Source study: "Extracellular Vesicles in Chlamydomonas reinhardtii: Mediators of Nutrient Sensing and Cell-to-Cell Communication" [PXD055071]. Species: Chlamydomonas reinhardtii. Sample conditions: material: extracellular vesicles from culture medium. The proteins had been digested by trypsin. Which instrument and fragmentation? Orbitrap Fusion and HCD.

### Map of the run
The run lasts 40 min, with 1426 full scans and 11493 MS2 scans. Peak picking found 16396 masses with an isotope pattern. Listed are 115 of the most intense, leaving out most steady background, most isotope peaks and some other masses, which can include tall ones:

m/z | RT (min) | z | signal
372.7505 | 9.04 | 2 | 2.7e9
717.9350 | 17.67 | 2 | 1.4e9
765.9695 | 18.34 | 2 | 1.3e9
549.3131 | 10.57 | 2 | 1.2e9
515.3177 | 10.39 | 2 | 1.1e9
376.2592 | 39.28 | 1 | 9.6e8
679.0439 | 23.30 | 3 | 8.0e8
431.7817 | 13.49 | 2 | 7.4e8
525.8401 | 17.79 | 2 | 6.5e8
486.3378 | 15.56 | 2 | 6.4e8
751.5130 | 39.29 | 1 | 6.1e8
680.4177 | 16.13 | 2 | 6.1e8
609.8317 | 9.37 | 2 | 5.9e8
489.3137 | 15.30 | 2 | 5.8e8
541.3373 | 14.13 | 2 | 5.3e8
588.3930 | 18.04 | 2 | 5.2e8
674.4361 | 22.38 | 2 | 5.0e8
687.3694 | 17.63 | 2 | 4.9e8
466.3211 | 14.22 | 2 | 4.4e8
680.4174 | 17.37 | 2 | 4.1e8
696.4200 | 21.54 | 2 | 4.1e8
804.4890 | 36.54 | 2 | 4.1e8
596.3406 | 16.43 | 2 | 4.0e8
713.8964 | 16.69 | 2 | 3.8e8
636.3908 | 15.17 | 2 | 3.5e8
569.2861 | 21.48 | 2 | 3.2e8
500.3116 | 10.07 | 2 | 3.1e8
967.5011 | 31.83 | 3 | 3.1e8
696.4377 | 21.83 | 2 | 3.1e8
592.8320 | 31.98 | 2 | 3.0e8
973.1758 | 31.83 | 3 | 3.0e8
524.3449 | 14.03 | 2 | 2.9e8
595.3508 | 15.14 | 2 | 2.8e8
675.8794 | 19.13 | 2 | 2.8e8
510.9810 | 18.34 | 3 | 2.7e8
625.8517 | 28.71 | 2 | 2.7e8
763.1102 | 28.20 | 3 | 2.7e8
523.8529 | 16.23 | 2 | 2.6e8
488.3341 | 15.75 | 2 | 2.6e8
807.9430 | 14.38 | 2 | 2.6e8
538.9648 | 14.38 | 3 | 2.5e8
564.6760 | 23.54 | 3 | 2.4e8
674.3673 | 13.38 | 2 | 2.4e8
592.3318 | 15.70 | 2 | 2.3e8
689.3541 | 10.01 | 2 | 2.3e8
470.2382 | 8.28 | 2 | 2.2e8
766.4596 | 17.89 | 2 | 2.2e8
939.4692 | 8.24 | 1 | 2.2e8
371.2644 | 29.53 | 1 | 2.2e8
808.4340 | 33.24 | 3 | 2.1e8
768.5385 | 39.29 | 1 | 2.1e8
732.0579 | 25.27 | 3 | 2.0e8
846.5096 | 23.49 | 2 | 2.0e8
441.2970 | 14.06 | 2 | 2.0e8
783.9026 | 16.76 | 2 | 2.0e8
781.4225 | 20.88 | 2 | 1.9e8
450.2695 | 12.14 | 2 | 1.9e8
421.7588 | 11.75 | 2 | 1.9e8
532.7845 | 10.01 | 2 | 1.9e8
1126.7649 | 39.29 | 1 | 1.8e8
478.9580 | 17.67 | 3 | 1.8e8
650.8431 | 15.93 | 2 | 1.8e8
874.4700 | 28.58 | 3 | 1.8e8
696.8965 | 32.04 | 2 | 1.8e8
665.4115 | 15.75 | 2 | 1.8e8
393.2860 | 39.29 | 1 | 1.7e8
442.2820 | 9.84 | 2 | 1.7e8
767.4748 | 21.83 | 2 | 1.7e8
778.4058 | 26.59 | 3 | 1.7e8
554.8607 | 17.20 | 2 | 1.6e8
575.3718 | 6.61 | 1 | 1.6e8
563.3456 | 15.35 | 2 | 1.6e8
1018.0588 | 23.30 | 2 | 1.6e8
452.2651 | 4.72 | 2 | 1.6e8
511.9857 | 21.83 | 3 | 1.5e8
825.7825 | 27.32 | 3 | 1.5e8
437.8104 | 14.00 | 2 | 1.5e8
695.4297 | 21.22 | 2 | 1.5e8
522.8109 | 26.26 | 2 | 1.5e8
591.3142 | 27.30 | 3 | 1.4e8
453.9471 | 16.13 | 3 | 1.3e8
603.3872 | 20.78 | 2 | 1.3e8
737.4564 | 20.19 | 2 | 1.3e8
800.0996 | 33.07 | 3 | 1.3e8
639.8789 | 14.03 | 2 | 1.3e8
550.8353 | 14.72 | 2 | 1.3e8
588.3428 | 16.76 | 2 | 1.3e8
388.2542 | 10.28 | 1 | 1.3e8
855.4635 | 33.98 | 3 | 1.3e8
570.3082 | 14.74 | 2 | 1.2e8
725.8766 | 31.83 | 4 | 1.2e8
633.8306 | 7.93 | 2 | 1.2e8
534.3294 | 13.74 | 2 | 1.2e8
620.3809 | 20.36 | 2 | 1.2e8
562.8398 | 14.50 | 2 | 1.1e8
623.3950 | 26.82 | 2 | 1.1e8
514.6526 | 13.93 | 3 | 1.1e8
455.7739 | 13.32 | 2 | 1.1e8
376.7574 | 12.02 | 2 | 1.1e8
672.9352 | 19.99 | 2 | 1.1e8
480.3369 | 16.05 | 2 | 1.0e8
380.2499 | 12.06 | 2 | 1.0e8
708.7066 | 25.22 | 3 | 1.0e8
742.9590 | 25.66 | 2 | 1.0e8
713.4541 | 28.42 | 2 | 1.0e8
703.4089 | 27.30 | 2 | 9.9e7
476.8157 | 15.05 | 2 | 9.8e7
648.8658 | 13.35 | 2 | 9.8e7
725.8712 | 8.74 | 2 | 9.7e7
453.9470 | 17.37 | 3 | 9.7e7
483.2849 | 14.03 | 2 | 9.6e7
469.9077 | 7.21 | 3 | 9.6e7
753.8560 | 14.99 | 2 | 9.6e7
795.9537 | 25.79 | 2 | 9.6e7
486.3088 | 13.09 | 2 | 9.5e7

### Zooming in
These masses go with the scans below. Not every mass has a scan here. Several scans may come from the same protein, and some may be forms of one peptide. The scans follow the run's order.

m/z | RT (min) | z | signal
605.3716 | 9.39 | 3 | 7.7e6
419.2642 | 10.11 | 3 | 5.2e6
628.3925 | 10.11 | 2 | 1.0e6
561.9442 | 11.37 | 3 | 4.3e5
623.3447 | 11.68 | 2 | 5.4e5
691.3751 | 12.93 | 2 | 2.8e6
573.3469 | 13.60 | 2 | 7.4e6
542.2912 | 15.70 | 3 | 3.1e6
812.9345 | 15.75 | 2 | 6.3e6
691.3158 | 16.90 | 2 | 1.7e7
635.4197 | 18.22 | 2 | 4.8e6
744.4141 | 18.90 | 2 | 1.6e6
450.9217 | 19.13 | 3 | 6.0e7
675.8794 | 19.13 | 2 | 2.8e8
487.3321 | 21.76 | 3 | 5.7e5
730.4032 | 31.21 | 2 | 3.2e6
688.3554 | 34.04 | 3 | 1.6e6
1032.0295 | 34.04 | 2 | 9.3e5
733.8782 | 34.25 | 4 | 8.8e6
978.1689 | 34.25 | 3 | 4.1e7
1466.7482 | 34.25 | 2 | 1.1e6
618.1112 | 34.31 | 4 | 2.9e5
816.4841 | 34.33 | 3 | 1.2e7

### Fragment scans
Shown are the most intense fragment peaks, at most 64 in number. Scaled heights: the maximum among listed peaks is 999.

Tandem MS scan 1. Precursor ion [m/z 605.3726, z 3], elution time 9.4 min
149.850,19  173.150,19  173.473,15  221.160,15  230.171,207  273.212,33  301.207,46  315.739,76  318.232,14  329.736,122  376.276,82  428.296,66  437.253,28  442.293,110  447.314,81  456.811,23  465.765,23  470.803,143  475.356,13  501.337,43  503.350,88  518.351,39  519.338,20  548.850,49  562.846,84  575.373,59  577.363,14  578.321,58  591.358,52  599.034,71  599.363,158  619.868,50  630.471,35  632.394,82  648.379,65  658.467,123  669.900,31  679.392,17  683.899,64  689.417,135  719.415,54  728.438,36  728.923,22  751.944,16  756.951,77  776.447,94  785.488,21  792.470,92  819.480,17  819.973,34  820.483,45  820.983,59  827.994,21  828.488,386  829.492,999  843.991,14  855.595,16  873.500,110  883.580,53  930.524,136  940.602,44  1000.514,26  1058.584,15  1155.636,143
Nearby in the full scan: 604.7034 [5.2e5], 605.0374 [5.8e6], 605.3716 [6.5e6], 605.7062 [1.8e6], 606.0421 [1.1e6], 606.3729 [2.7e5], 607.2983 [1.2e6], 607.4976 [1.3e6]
Identified fragments: intact tag = 230.171, a(1) = 273.212, b(1) = 301.207, b(2) 2+ = 329.736, y(1) = 376.276, y(8) 2+ = 437.253, b(4) 2+ = 442.293, y(2) = 447.314, y(9) 2+ = 465.765, b(5) 2+ = 470.803, y(3) = 518.351, b(7) 2+ = 562.846, y(4) = 575.373, y(11) 2+ = 578.321, b(8) 2+ = 591.358, prec-H2O 3+ = 599.034, prec-NH3 3+ = 599.363, b(9) 2+ = 619.868, a(2) = 630.471, y(5) = 632.394, b(10) 2+ = 648.379, b(2) = 658.467, b(11) 2+ = 683.899, y(6) = 689.417, b(12) 2+ = 719.415, y(12) 2+ = 756.951, y(7) = 776.447, y(8) = 873.500, b(4) = 883.580, y(9) = 930.524, b(5) = 940.602, y(10) = 1058.584, y(11) = 1155.636
Top hit: [TMT6plex]-AK[TMT6plex]PQGPSGGGAAK[TMT6plex] at M+1
Match probability: 99%

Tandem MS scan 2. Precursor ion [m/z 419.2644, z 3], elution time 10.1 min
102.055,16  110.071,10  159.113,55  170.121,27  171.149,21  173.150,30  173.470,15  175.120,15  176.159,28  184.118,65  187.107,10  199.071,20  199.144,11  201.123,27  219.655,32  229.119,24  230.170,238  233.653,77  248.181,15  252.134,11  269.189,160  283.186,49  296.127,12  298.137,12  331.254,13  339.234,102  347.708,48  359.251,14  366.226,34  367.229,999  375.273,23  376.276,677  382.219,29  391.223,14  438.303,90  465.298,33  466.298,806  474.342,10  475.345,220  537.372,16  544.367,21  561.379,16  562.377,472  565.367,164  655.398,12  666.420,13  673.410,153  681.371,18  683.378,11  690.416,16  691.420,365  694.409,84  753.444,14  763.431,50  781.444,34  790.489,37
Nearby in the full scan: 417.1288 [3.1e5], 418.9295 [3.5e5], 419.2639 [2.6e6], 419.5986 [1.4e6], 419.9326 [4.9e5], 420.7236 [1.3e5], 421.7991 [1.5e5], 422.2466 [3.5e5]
Identified fragments: immonium E = 102.055, immonium H = 110.071, internal SV-CO = 159.113, internal VV-CO = 171.149, b(1) 2+ = 184.118, internal SV = 187.107, internal VV = 199.144, internal VE-CO = 201.123, internal VE = 229.119, intact tag = 230.170, b(2) 2+ = 233.653, b(3) 2+ = 283.186, a(1) = 339.234, b(4) 2+ = 347.708, y(1)-NH3 = 359.251, b(1) = 367.229, y(1) = 376.276, b(5)-H2O 2+ = 382.219, b(5) 2+ = 391.223, a(2) = 438.303, b(2) = 466.298, y(2) = 475.345, a(3) = 537.372, y(3)-H2O = 544.367, y(3) = 562.377, b(3) = 565.367, y(4)-H2O = 673.410, y(4) = 691.420, b(4) = 694.409, a(5) = 753.444, b(5)-H2O = 763.431, b(5) = 781.444, y(5) = 790.489
Top hit: [TMT6plex]-HVVESVK[TMT6plex]
Match probability: 99%

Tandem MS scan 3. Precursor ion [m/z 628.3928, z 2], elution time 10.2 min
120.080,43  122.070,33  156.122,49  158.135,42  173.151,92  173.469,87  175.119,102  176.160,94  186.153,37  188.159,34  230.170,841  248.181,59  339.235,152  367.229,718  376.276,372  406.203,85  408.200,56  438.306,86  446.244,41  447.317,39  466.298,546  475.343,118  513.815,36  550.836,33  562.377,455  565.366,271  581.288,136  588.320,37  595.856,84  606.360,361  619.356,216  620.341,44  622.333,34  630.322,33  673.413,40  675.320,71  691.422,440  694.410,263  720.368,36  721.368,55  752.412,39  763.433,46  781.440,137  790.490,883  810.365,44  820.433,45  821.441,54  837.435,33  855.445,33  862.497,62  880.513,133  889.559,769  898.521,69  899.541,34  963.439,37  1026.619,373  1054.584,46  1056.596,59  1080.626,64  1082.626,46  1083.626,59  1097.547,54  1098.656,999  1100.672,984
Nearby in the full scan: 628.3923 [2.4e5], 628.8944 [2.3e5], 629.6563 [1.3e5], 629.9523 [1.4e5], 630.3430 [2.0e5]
Same neutral mass as scan 2, in a different charge state and at about the same time. Recurring here: scan 2's b(3), b(4), b(5), y(1), y(2), y(3), y(4) and y(5).
Identified fragments: intact tag = 230.170, a(1) = 339.235, b(1) = 367.229, y(1) = 376.276, a(2) = 438.306, b(2) = 466.298, y(2) = 475.343, y(3) = 562.377, b(3) = 565.366, y(4)-H2O = 673.413, y(4) = 691.422, b(4) = 694.410, b(5)-H2O = 763.433, b(5) = 781.440, y(5) = 790.490, b(6)-H2O = 862.497, b(6) = 880.513, y(6) = 889.559
Top hit: [TMT6plex]-HVVESVK[TMT6plex]
Match probability: 99%

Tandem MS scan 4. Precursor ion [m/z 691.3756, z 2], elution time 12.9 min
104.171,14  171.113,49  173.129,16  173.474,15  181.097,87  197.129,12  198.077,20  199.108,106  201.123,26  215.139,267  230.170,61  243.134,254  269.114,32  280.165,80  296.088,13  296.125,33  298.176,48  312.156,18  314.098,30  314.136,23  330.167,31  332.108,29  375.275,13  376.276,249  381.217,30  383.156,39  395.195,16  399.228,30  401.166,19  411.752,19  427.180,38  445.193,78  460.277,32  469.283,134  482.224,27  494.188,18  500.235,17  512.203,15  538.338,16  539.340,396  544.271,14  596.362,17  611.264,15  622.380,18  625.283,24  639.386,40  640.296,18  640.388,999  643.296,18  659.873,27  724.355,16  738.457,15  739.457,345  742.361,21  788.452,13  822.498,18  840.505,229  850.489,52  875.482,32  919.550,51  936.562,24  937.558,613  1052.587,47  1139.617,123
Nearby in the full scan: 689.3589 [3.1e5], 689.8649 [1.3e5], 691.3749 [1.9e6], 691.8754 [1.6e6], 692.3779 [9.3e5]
Identified fragments: internal PT-CO = 171.113, internal TV-CO = 173.129, internal PT-H2O = 181.097, internal PT = 199.108, internal TV = 201.123, a(2) = 215.139, intact tag = 230.170, b(2) = 243.134, internal PTV-H2O = 280.165, internal DPT-H2O = 296.125, internal PTV = 298.176, b(3)-H2O = 312.156, internal ESD-H2O = 314.098, internal DPT = 314.136, b(3) = 330.167, internal ESD = 332.108, y(1) = 376.276, internal PTVT = 399.228, internal SDPT = 401.166, y(5)-H2O 2+ = 411.752, b(4)-H2O = 427.180, b(4) = 445.193, y(6)-H2O 2+ = 460.277, y(6) 2+ = 469.283, y(2) = 539.340, y(3)-H2O = 622.380, b(6)-H2O = 625.283, y(3) = 640.388, b(6) = 643.296, b(7)-H2O = 724.355, y(4) = 739.457, b(7) = 742.361, y(5)-H2O = 822.498, y(5) = 840.505, y(6)-H2O = 919.550, y(6) = 937.558, y(7) = 1052.587, y(8) = 1139.617
Top hit: LESDPTVTYK[TMT6plex]
Match probability: 99%

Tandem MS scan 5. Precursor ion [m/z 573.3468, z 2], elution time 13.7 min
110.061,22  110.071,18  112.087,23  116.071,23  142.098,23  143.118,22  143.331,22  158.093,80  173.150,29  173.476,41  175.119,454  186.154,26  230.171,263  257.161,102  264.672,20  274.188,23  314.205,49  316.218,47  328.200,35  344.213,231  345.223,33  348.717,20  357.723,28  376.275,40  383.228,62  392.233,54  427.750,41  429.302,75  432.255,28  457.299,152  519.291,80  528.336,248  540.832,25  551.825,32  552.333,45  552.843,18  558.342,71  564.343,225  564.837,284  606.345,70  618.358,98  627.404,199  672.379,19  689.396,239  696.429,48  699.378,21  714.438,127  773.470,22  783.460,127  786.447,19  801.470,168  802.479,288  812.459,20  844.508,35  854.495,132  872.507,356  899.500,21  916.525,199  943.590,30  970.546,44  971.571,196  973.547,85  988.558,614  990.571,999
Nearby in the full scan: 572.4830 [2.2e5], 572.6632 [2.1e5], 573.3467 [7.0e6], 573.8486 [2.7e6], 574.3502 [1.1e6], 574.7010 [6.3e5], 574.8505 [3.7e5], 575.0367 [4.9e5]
Identified fragments: immonium R-NH3 = 112.087, y(1)-NH3 = 158.093, y(1) = 175.119, intact tag = 230.171, y(2)-NH3 = 257.161, y(2) = 274.188, a(1) = 316.218, y(3)-NH3 = 328.200, b(1) = 344.213, y(3) = 345.223, a(2) = 429.302, y(4) = 432.255, b(2) = 457.299, y(5) = 519.291, b(3) = 528.336, prec-H2O 2+ = 564.343, prec-NH3 2+ = 564.837, y(6) = 618.358, b(4) = 627.404, y(7) = 689.396, b(5)-H2O = 696.429, b(5) = 714.438, a(6) = 773.470, b(6)-H2O = 783.460, b(6) = 801.470, y(8) = 802.479, a(7) = 844.508, b(7)-H2O = 854.495, b(7) = 872.507, b(8) = 971.571
Top hit: [TMT6plex]-NLAVSSAVR
Match probability: 99%

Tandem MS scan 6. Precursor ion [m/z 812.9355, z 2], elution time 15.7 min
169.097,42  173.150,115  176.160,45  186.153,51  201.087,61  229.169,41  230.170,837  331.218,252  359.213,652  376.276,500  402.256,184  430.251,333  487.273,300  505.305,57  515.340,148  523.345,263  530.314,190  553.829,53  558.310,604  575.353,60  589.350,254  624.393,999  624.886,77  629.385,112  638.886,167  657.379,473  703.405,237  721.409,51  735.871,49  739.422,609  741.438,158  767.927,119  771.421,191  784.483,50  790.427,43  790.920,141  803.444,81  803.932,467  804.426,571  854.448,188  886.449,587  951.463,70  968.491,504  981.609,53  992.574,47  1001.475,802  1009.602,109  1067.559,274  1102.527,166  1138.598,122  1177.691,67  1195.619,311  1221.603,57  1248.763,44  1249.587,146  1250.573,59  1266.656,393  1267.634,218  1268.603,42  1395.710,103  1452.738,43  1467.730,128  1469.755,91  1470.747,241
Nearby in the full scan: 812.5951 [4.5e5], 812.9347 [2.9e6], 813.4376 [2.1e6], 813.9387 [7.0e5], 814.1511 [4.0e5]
Identified fragments: intact tag = 230.170, a(1) = 331.218, b(1) = 359.213, y(1) = 376.276, a(2) = 402.256, b(2) = 430.251, b(3) = 487.273, y(2) = 523.345, a(4) = 530.314, b(4) = 558.310, y(3) = 624.393, a(5) = 629.385, b(5) = 657.379, y(4)-H2O = 721.409, y(4) = 739.422, b(6) = 771.421, prec-H2O 2+ = 803.932, prec-NH3 2+ = 804.426, y(5) = 854.448, b(7) = 886.449, y(6)-NH3 = 951.463, y(6) = 968.491, b(8) = 1001.475, y(7) = 1067.559, b(9) = 1102.527, y(8) = 1138.598, y(9) = 1195.619, a(10) = 1221.603, b(10) = 1249.587, y(10) = 1266.656
Top hit: [TMT6plex]-EAGAVNDDTFK[TMT6plex]
Match probability: 99%

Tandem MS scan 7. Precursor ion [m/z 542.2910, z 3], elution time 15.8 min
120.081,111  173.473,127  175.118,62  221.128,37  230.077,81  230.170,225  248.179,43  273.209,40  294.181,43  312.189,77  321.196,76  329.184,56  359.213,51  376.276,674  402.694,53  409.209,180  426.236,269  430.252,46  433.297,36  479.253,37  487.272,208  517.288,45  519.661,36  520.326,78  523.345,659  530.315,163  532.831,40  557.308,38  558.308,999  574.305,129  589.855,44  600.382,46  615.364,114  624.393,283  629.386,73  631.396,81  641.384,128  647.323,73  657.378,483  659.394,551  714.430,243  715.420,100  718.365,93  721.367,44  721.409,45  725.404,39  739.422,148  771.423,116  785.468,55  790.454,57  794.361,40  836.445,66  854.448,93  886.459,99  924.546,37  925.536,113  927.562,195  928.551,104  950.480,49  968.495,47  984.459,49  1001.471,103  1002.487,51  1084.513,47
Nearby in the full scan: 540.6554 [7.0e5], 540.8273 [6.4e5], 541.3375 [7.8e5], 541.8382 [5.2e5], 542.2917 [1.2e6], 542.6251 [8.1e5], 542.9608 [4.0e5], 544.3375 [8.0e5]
Same neutral mass as scan 6, at another charge and at about the same time. Recurring here: that scan's b(7), b(8), y(1), y(2), y(3), y(4), y(5) and y(6).
Identified fragments: immonium F = 120.081, internal ND = 230.077, intact tag = 230.170, b(1) = 359.213, y(1) = 376.276, b(2) = 430.252, b(3) = 487.272, y(2) = 523.345, a(4) = 530.315, b(4) = 558.308, y(3) = 624.393, a(5) = 629.386, b(5) = 657.378, y(4)-H2O = 721.409, y(4) = 739.422, b(6) = 771.423, y(5)-H2O = 836.445, y(5) = 854.448, b(7) = 886.459, y(6)-H2O = 950.480, y(6) = 968.495, b(8)-NH3 = 984.459, b(8) = 1001.471, b(9)-H2O = 1084.513
Top hit: [TMT6plex]-EAGAVNDDTFK[TMT6plex]
Match probability: 99%

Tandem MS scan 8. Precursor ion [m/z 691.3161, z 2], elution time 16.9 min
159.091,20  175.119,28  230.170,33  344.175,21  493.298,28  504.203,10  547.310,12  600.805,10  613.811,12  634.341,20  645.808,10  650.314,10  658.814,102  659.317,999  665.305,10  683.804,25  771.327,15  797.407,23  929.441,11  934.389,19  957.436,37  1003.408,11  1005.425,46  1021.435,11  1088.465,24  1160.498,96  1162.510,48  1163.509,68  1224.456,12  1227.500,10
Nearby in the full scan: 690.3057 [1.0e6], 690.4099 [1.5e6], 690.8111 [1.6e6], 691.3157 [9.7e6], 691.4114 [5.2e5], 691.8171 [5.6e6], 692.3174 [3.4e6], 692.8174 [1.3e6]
Identified fragments: immonium W = 159.091, y(1) = 175.119, intact tag = 230.170, y(2)-NH3 = 344.175, y(3)-NH3 = 504.203, b(3)-CH4SO = 547.310, b(4)-CH4SO = 634.341, prec-CH4SO 2+ = 659.317, y(5) = 771.327, b(5)-CH4SO = 797.407, y(6) = 934.389, b(6)-CH4SO = 957.436, y(7) = 1005.425, b(6) = 1021.435
Top hit: [TMT6plex]-M[Oxidation]AYSYC[Carbamidomethyl]WR
Match probability: 90%

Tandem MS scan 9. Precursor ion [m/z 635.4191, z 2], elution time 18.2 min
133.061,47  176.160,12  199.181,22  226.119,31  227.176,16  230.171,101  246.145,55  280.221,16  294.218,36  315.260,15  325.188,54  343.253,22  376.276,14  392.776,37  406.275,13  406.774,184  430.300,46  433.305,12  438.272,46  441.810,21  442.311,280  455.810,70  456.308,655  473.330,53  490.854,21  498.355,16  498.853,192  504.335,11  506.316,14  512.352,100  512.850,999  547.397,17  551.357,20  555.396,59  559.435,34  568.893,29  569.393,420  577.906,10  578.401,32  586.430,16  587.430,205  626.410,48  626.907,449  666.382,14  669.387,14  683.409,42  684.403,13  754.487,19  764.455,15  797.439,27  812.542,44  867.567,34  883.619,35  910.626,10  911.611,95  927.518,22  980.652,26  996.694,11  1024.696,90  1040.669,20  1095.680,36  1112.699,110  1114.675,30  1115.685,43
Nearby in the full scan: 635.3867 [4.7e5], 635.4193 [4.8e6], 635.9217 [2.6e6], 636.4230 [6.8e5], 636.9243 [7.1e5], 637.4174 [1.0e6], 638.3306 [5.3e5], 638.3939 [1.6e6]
Identified fragments: y(1) = 133.061, internal II-CO = 199.181, internal PQ = 226.119, internal II = 227.176, intact tag = 230.171, y(2) = 246.145, internal PQV = 325.188, internal PQVI = 438.272, b(4) 2+ = 456.308, b(5)-NH3 2+ = 504.335, b(5) 2+ = 512.850, internal PQVII = 551.357, a(1) = 559.435, b(6) 2+ = 569.393, b(1) = 587.430, prec-H2O 2+ = 626.410, prec-NH3 2+ = 626.907, y(6)-NH3 = 666.382, y(6) = 683.409, b(3) = 812.542, a(4) = 883.619, b(4) = 911.611, a(5) = 996.694, b(5) = 1024.696
Top hit: [TMT6plex]-K[TMT6plex]PQVIIN
Match probability: 90%

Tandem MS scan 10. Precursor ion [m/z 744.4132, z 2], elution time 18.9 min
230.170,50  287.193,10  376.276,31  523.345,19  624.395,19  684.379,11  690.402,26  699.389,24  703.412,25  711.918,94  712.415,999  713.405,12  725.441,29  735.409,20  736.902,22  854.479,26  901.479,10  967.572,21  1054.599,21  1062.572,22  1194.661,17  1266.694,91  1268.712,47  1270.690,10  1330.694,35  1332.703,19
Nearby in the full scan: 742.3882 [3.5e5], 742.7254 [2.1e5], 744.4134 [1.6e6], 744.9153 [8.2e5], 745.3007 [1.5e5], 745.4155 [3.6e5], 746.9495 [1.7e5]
Identified fragments: intact tag = 230.170, b(1) = 287.193, y(1) = 376.276, y(2) = 523.345, y(3) = 624.395, b(5)-CH4SO = 699.389, prec-CH4SO 2+ = 712.415, y(4) = 725.441, prec-H2O 2+ = 735.409, y(5) = 854.479, b(7)-CH4SO = 901.479, y(6) = 967.572, y(7) = 1054.599
Top hit: [TMT6plex]-GM[Oxidation]SIETTFK[TMT6plex]
Match probability: 90%

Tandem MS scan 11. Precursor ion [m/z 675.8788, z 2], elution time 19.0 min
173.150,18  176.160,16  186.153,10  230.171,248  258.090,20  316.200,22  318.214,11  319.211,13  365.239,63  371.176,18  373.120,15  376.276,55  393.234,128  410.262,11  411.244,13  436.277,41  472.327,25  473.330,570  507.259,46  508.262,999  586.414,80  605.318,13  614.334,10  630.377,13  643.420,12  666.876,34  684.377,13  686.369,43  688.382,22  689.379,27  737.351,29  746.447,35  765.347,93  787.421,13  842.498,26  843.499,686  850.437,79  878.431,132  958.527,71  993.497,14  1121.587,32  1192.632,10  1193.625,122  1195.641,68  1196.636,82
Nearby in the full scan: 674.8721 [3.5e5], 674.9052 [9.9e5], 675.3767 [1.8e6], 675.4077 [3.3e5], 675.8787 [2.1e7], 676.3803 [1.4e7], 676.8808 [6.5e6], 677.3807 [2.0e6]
Identified fragments: intact tag = 230.171, internal PC[Carbamidomethyl] = 258.090, a(1) = 365.239, internal PC[Carbamidomethyl]L = 371.176, internal DPC[Carbamidomethyl] = 373.120, y(1) = 376.276, b(1) = 393.234, y(2) = 473.330, b(2) = 508.262, y(3) = 586.414, b(3) = 605.318, prec-H2O 2+ = 666.876, a(4) = 737.351, y(4) = 746.447, b(4) = 765.347, y(5) = 843.499, a(5) = 850.437, b(5) = 878.431, y(6) = 958.527
Top hit: [TMT6plex]-YDPC[Carbamidomethyl]LPK[TMT6plex]
Match probability: 99%

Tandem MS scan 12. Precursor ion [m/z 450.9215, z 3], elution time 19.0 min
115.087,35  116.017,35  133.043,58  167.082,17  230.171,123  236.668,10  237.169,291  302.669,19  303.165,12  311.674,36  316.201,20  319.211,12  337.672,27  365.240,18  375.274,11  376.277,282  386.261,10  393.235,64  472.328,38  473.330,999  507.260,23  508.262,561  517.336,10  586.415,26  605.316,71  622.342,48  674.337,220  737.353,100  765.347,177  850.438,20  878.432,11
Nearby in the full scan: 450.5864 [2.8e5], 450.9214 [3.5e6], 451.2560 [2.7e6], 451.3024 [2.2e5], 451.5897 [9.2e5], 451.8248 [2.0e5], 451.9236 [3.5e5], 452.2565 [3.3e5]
Same neutral mass as scan 11, at another charge and at about the same time. Shared peaks include that scan's b(1), b(2), b(3), b(4), b(5), y(1), y(2) and y(3).
Identified fragments: immonium C(cam) = 133.043, intact tag = 230.171, y(2) 2+ = 237.169, a(1) = 365.240, y(1) = 376.277, b(1) = 393.235, y(2) = 473.330, b(2) = 508.262, y(3) = 586.415, b(3) = 605.316, a(4) = 737.353, b(4) = 765.347, a(5) = 850.438, b(5) = 878.432
Top hit: [TMT6plex]-YDPC[Carbamidomethyl]LPK[TMT6plex]
Match probability: 99%

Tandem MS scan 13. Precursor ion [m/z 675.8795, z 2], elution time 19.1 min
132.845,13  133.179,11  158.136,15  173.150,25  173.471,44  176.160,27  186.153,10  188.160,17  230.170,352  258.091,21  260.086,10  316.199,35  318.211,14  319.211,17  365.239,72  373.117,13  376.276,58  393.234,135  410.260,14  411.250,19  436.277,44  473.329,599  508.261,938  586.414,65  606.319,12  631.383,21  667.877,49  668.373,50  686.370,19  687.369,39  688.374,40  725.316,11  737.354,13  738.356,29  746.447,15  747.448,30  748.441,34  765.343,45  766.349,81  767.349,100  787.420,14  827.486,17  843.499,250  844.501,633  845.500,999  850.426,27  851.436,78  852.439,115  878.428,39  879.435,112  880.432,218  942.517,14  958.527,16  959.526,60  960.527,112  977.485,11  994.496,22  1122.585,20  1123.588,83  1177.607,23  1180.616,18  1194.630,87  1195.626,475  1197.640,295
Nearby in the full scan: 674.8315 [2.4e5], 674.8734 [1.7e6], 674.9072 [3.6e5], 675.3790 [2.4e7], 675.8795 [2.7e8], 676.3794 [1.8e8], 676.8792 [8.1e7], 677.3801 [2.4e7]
The same precursor as scan 11 and at about the same time. Recurring here: scan 11's b(4), b(5), y(1), y(2), y(3), y(4), y(5) and y(6).
Identified fragments: intact tag = 230.170, a(1) = 365.239, internal DPC[Carbamidomethyl] = 373.117, y(1) = 376.276, b(1) = 393.234, y(2) = 473.329, b(2) = 508.261, y(3) = 586.414, a(4) = 737.354, y(4) = 746.447, b(4) = 765.343, y(5) = 843.499, b(5) = 878.428, y(6) = 958.527
Top hit: [TMT6plex]-YDPC[Carbamidomethyl]LPK[TMT6plex]
Match probability: 99%

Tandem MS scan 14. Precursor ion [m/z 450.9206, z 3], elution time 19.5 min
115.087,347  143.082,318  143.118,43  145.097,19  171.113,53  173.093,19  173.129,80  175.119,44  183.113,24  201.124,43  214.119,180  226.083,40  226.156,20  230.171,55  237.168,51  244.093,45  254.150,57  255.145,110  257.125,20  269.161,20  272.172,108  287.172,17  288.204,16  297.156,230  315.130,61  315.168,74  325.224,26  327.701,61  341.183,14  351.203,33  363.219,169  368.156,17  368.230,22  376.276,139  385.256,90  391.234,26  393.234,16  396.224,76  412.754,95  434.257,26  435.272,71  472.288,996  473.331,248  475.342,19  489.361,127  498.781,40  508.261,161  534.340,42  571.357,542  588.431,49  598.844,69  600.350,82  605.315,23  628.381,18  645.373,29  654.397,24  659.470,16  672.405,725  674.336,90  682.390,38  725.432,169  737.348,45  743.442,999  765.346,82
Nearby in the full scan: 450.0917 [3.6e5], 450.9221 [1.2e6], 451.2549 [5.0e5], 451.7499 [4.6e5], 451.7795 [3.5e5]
The same precursor as scan 12 and at about the same time. Recurring here: scan 12's b(1), b(2), b(3), b(4), y(1), y(2) and y(2) 2+.
Identified fragments: intact tag = 230.171, y(2) 2+ = 237.168, y(1) = 376.276, b(1) = 393.234, y(2) = 473.331, b(2) = 508.261, b(3) = 605.315, a(4) = 737.348, b(4) = 765.346
Top hit: [TMT6plex]-YDPC[Carbamidomethyl]LPK[TMT6plex]
Match probability: 90%

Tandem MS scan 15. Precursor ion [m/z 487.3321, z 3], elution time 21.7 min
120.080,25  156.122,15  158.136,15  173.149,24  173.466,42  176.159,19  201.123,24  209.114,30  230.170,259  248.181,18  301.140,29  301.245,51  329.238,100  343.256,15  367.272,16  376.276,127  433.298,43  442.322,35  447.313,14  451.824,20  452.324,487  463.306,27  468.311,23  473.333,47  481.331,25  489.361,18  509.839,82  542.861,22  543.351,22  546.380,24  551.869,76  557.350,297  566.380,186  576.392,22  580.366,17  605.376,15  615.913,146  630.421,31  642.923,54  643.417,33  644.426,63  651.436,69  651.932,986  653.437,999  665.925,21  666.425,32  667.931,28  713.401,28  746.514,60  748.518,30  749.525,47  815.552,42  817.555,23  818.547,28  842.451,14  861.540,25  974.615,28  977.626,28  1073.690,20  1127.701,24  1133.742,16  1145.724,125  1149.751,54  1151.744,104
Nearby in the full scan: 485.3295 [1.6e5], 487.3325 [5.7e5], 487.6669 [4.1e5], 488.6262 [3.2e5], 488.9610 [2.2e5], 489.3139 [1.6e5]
Identified fragments: intact tag = 230.170, a(1) = 301.245, b(1) = 329.238, y(1) = 376.276, y(2) = 447.313, y(4) 2+ = 452.324, prec-H2O 3+ = 481.331, b(6) 2+ = 542.861, b(3) = 557.350, y(6) 2+ = 566.380
Top hit: [TMT6plex]-VVEVK[TMT6plex]AK[TMT6plex]
Match probability: 35%

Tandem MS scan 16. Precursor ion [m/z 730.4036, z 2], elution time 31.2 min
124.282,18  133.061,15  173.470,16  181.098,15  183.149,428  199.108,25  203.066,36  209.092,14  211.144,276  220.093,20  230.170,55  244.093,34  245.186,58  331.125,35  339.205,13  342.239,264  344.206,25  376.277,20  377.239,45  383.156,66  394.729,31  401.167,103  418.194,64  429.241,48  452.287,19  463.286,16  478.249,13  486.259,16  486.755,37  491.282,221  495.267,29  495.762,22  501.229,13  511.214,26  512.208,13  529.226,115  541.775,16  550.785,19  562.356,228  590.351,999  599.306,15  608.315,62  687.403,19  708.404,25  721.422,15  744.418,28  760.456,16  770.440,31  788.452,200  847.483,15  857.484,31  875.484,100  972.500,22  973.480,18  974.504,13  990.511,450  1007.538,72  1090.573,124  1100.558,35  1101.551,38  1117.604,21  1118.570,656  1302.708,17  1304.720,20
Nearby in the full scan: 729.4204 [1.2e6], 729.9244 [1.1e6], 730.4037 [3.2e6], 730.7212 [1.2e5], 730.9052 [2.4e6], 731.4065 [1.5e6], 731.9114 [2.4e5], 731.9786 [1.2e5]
Identified fragments: internal PT-H2O = 181.098, internal PI-CO = 183.149, internal PT = 199.108, internal SD = 203.066, internal PI = 211.144, intact tag = 230.170, internal DQ = 244.093, y(2) = 245.186, internal SDQ = 331.125, internal QPI = 339.205, y(3) = 342.239, b(1) = 377.239, internal PTSD = 401.167, y(4)-H2O = 452.287, a(2) = 463.286, b(2) = 491.282, internal PTSDQ = 529.226, a(3) = 562.356, b(3) = 590.351, b(4) = 687.403, a(5) = 760.456, b(5)-H2O = 770.440, b(5) = 788.452, a(6) = 847.483, b(6) = 875.484, b(7)-H2O = 972.500, b(7)-NH3 = 973.480, b(7) = 990.511, a(8) = 1090.573, b(8)-H2O = 1100.558, b(8)-NH3 = 1101.551, b(8) = 1118.570
Top hit: [TMT6plex]-FNVPTSDQPIL
Match probability: 99%

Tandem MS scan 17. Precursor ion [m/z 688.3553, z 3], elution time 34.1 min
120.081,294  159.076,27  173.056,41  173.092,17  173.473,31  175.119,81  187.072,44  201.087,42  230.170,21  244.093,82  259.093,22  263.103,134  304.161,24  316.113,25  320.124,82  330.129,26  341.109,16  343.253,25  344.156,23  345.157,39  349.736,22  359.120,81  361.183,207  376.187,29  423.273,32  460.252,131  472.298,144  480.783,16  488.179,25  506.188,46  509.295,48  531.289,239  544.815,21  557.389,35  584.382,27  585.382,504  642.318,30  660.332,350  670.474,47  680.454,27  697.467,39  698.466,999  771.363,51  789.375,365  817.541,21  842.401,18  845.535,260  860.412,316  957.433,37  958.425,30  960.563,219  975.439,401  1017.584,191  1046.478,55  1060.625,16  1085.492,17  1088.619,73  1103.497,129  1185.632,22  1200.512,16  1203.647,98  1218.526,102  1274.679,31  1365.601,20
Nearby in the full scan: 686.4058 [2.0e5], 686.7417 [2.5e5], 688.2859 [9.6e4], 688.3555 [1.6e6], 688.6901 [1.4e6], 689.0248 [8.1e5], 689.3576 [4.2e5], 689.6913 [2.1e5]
Identified fragments: immonium F = 120.081, internal AD-CO = 159.076, internal DG = 173.056, internal AE-CO = 173.092, y(1) = 175.119, internal AD = 187.072, internal AE = 201.087, intact tag = 230.170, internal DGA = 244.093, internal EE = 259.093, internal FD = 263.103, y(2) = 304.161, internal DAE = 316.113, internal FDG = 320.124, internal AEE = 330.129, b(1) = 343.253, y(3)-NH3 = 344.156, internal DGAD = 359.120, y(3) = 361.183, internal LFD = 376.187, y(4) = 460.252, b(2) = 472.298, y(5) = 531.289, a(3) = 557.389, b(3) = 585.382, y(6)-H2O = 642.318, y(6) = 660.332, a(4) = 670.474, b(4)-H2O = 680.454, b(4) = 698.466, y(7)-H2O = 771.363, y(7) = 789.375, a(5) = 817.541, y(8)-H2O = 842.401, b(5) = 845.535, y(8) = 860.412, y(9)-H2O = 957.433, b(6) = 960.563, y(9) = 975.439, b(7) = 1017.584, y(10) = 1046.478, a(8) = 1060.625, y(11)-H2O = 1085.492, b(8) = 1088.619, y(11) = 1103.497, b(9)-H2O = 1185.632, y(12)-H2O = 1200.512, b(9) = 1203.647, y(12) = 1218.526, b(10) = 1274.679, y(13) = 1365.601
Top hit: [TMT6plex]-LELLFDGADAEEAVGER
Match probability: 99%

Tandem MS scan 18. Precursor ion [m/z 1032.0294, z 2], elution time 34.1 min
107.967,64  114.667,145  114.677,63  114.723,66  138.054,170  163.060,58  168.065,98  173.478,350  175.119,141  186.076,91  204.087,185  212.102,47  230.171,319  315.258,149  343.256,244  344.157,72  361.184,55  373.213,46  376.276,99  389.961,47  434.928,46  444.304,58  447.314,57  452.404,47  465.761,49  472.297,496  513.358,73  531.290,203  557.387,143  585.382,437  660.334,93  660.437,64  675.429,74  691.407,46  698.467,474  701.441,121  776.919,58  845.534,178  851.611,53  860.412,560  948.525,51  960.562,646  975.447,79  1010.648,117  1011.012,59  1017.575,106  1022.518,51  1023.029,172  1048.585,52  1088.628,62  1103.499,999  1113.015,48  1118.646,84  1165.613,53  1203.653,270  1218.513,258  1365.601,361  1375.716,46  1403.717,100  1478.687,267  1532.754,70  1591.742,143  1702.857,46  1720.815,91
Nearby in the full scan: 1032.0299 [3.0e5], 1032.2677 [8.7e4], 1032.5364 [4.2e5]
The same neutral mass as scan 17, in a different charge state and at about the same time. Recurring here: scan 17's y(3), y(5), y(6), y(8), y(9), y(11), y(12) and y(13).
Identified fragments: y(1) = 175.119, intact tag = 230.171, a(1) = 315.258, b(1) = 343.256, y(3)-NH3 = 344.157, y(3) = 361.184, a(2) = 444.304, b(2) = 472.297, y(5) = 531.290, a(3) = 557.387, b(3) = 585.382, y(6) = 660.334, b(4) = 698.467, b(5) = 845.534, y(8) = 860.412, b(6) = 960.562, y(9) = 975.447, b(7) = 1017.575, prec-H2O 2+ = 1023.029, b(8) = 1088.628, y(11) = 1103.499, b(9) = 1203.653, y(12) = 1218.513, y(13) = 1365.601, b(11) = 1403.717, y(14) = 1478.687, b(12) = 1532.754, y(15) = 1591.742, b(14) = 1702.857, y(16) = 1720.815
Top hit: [TMT6plex]-LELLFDGADAEEAVGER
Match probability: 99%

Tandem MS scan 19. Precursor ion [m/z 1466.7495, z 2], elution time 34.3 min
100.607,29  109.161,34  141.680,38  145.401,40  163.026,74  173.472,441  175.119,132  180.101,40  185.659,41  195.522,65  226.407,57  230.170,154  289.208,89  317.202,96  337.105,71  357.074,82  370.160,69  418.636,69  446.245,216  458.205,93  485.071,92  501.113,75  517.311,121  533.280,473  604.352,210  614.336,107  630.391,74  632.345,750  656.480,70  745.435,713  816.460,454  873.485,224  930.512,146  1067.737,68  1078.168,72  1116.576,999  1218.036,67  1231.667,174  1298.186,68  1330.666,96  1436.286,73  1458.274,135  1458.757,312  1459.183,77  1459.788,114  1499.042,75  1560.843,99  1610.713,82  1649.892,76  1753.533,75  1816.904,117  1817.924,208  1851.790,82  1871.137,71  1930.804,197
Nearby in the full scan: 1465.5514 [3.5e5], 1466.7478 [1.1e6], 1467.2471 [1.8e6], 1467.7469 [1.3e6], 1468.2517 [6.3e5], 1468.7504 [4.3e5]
Identified fragments: y(1) = 175.119, intact tag = 230.170, a(1) = 289.208, b(1) = 317.202, b(2) = 446.245, y(5) = 517.311, b(3) = 533.280, a(4) = 604.352, b(4)-H2O = 614.336, y(6) = 630.391, b(4) = 632.345, b(5) = 745.435, b(6) = 816.460, b(7) = 873.485, b(8) = 930.512, b(10) = 1116.576, y(12) = 1231.667, y(18) = 1816.904
Top hit: [TMT6plex]-SESVIAGGADPC[Carbamidomethyl]TGAVSESANLLSALAR
Match probability: 90%

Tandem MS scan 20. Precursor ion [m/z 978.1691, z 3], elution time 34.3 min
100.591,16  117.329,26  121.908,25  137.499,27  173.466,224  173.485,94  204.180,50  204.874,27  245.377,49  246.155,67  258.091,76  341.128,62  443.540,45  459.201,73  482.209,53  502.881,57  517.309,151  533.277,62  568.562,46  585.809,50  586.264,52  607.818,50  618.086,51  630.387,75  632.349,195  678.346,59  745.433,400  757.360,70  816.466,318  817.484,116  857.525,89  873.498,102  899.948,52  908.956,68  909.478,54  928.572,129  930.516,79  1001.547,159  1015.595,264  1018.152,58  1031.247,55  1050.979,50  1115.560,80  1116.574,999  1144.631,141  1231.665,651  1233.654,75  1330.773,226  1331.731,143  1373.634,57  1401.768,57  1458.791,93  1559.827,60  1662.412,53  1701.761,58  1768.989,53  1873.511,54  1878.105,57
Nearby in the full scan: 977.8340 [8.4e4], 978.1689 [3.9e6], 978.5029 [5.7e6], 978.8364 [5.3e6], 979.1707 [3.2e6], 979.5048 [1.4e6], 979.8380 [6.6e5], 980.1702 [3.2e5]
Same neutral mass as scan 19, in a different charge state and at about the same time. Recurring here: that scan's b(5), b(6), b(7), b(8), b(10), y(5), y(6) and y(12).
Identified fragments: y(2) = 246.155, internal PC[Carbamidomethyl] = 258.091, y(5) = 517.309, b(3) = 533.277, internal PC[Carbamidomethyl]TGAV = 586.264, y(12)-NH3 2+ = 607.818, y(6) = 630.387, b(4) = 632.349, b(5) = 745.433, b(6) = 816.466, y(8) = 857.525, b(7) = 873.498, y(18)-H2O 2+ = 899.948, y(18) 2+ = 908.956, y(9) = 928.572, b(8) = 930.516, b(9) = 1001.547, y(10) = 1015.595, b(10) = 1116.574, y(11) = 1144.631, y(12) = 1231.665, b(12) = 1373.634, y(14) = 1401.768, y(15) = 1458.791, y(16) = 1559.827
Top hit: [TMT6plex]-SESVIAGGADPC[Carbamidomethyl]TGAVSESANLLSALAR
Match probability: 99%

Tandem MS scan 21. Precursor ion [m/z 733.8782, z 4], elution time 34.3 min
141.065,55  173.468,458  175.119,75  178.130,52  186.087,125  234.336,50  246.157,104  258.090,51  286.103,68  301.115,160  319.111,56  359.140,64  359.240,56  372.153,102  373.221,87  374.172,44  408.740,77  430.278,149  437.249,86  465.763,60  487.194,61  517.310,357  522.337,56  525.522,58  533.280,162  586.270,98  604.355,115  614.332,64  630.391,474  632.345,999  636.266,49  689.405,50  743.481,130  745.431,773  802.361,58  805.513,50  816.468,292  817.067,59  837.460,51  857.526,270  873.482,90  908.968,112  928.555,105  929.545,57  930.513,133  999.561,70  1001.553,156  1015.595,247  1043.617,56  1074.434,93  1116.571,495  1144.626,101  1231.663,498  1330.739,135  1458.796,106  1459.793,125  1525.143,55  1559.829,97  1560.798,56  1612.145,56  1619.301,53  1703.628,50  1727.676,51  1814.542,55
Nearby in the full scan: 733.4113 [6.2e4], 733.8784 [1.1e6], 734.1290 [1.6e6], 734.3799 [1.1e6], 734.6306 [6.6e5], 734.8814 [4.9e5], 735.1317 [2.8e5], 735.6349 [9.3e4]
Same neutral mass as scan 19, in a different charge state and at about the same time. The peaks in common include scan 19's b(6), b(7), b(8), b(10), y(1), y(5), y(6) and y(12).
Identified fragments: y(1) = 175.119, internal AN = 186.087, y(2) = 246.157, internal PC[Carbamidomethyl] = 258.090, internal GGAD = 301.115, internal PC[Carbamidomethyl]T = 359.140, y(3) = 359.240, y(4) = 430.278, y(5) = 517.310, b(3) = 533.280, internal PC[Carbamidomethyl]TGAV = 586.270, a(4) = 604.355, b(4)-H2O = 614.332, y(6) = 630.391, b(4) = 632.345, y(7) = 743.481, b(5) = 745.431, b(6) = 816.468, y(8) = 857.526, b(7) = 873.482, y(18) 2+ = 908.968, y(9) = 928.555, b(8) = 930.513, b(9) = 1001.553, y(10) = 1015.595, b(10) = 1116.571, y(11) = 1144.626, y(12) = 1231.663, y(13) = 1330.739, y(15) = 1458.796, y(15) iso1 = 1459.793, y(16) = 1559.829
Top hit: [TMT6plex]-SESVIAGGADPC[Carbamidomethyl]TGAVSESANLLSALAR
Match probability: 99%

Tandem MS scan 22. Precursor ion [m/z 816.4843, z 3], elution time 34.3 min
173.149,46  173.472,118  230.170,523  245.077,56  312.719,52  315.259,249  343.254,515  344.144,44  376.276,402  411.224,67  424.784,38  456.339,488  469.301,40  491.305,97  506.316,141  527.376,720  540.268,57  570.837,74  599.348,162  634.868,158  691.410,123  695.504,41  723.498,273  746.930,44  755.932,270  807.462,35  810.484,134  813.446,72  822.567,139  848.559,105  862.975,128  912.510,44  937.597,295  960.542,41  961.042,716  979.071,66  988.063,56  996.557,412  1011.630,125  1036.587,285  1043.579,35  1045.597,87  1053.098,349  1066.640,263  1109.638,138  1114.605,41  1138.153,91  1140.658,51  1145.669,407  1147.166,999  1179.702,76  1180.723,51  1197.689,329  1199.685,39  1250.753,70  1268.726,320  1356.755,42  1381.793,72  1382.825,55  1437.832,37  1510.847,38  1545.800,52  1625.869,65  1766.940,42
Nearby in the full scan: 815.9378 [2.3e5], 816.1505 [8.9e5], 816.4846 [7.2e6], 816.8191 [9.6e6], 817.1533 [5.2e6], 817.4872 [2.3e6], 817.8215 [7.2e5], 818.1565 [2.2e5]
Identified fragments: intact tag = 230.170, internal DE = 245.077, a(1) = 315.259, b(1) = 343.254, internal VDE = 344.144, y(1) = 376.276, internal PVVD = 411.224, y(3) 2+ = 424.784, b(2) = 456.339, y(2) = 491.305, y(4) 2+ = 506.316, b(3) = 527.376, internal PVVDE = 540.268, y(5) 2+ = 570.837, y(6) 2+ = 599.348, y(7) 2+ = 634.868, y(8) 2+ = 691.410, a(5) = 695.504, b(5) = 723.498, y(9)-H2O 2+ = 746.930, y(9) 2+ = 755.932, prec-H2O 3+ = 810.484, y(10) 2+ = 813.446, b(6) = 822.567, y(3) = 848.559, y(11) 2+ = 862.975, y(12) 2+ = 912.510, b(7) = 937.597, y(13) 2+ = 961.042, b(14) 2+ = 979.071, y(14) 2+ = 996.557, y(4) = 1011.630, b(15) 2+ = 1036.587, y(15) 2+ = 1053.098, b(8) = 1066.640, y(5) = 1140.658, y(6) = 1197.689, b(10) = 1250.753, y(7) = 1268.726, y(8) = 1381.793, y(9) = 1510.847, y(10) = 1625.869
Top hit: [TMT6plex]-IIAPVVDEIAGEYK[TMT6plex]DK[TMT6plex]
Match probability: 99%

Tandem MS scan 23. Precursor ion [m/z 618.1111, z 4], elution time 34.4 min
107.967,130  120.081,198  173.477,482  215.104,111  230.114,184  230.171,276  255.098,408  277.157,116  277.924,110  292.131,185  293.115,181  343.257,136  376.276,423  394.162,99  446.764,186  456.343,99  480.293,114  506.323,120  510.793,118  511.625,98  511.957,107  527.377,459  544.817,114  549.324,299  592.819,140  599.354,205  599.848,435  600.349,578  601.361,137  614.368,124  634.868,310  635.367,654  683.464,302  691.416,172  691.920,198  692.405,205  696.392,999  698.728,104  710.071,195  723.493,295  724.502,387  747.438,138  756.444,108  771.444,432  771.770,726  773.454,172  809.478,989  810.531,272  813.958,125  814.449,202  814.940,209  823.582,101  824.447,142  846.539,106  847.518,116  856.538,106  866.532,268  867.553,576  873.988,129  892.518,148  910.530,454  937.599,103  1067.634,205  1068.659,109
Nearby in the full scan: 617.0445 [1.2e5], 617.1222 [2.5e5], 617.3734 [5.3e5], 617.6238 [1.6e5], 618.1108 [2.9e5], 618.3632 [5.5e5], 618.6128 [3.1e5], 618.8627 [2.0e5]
Identified fragments: none
Top hit: no confident match

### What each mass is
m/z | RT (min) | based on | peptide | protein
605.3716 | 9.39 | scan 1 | [TMT6plex]-AK[TMT6plex]PQGPSGGGAAK[TMT6plex] at M+1 | Uncharacterized protein (A0A2K3E810)
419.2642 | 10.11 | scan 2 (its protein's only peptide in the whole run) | [TMT6plex]-HVVESVK[TMT6plex] | Saposin B-type domain-containing protein (A8J8E3) (rests on one peptide)
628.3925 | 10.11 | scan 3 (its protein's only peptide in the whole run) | [TMT6plex]-HVVESVK[TMT6plex] | Saposin B-type domain-containing protein (A8J8E3) (rests on one peptide)
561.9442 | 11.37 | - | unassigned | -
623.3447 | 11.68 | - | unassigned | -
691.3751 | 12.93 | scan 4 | LESDPTVTYK[TMT6plex] | Uncharacterized protein (A0A2K3DJ22)
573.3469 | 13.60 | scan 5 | [TMT6plex]-NLAVSSAVR | Uncharacterized protein (A0A2K3E810)
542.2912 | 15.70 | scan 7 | [TMT6plex]-EAGAVNDDTFK[TMT6plex] | TRXM
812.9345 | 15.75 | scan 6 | [TMT6plex]-EAGAVNDDTFK[TMT6plex] | TRXM
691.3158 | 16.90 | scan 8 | [TMT6plex]-M[Oxidation]AYSYC[Carbamidomethyl]WR | Uncharacterized protein (A0A2K3DJ22)
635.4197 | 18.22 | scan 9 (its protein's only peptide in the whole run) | [TMT6plex]-K[TMT6plex]PQVIIN | rps7 (rests on one peptide)
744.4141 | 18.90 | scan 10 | [TMT6plex]-GM[Oxidation]SIETTFK[TMT6plex] | Uncharacterized protein (A0A2K3DJ22)
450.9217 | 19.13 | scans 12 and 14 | [TMT6plex]-YDPC[Carbamidomethyl]LPK[TMT6plex] | Uncharacterized protein (A0A2K3DJ22)
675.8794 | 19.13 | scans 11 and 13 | [TMT6plex]-YDPC[Carbamidomethyl]LPK[TMT6plex] | Uncharacterized protein (A0A2K3DJ22)
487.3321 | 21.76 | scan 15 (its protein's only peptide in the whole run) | [TMT6plex]-VVEVK[TMT6plex]AK[TMT6plex] (only a guess) | Uncharacterized protein (A0A2K3DPB4), if the peptide is right (rests on one peptide)
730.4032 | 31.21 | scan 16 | [TMT6plex]-FNVPTSDQPIL | Uncharacterized protein (A0A2K3DJ22)
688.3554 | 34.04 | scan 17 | [TMT6plex]-LELLFDGADAEEAVGER | Uncharacterized protein (A0A2K3E810)
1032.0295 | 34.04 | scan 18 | [TMT6plex]-LELLFDGADAEEAVGER | Uncharacterized protein (A0A2K3E810)
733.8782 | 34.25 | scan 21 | [TMT6plex]-SESVIAGGADPC[Carbamidomethyl]TGAVSESANLLSALAR | Uncharacterized protein (A0A2K3DJ22)
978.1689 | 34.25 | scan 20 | [TMT6plex]-SESVIAGGADPC[Carbamidomethyl]TGAVSESANLLSALAR | Uncharacterized protein (A0A2K3DJ22)
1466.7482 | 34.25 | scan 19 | [TMT6plex]-SESVIAGGADPC[Carbamidomethyl]TGAVSESANLLSALAR | Uncharacterized protein (A0A2K3DJ22)
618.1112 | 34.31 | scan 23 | unassigned | -
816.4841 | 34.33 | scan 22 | [TMT6plex]-IIAPVVDEIAGEYK[TMT6plex]DK[TMT6plex] | TRXM

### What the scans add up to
- Scans 1, 5, 17 and 18: 3 peptides of Uncharacterized protein (CHLRE_01g050700v5, A0A2K3E810). These scans cover residues 144-152, 285-301 and 363-375 of its 504 residues.
- Scans 4, 8, 10, 11, 12, 13, 14, 16, 19, 20 and 21: 6 peptides of Uncharacterized protein (CHLRE_07g321400v5, A0A2K3DJ22). These scans cover residues 1260-1267, 1413-1422, 1445-1451, 1488-1496, 1660-1670 and 1746-1773 of its 1914 residues.
- Scans 6, 7 and 22: 2 peptides of Thioredoxin M-type, chloroplastic (TRXM, P23400). These scans cover residues 35-45 and 69-84 of its 140 residues.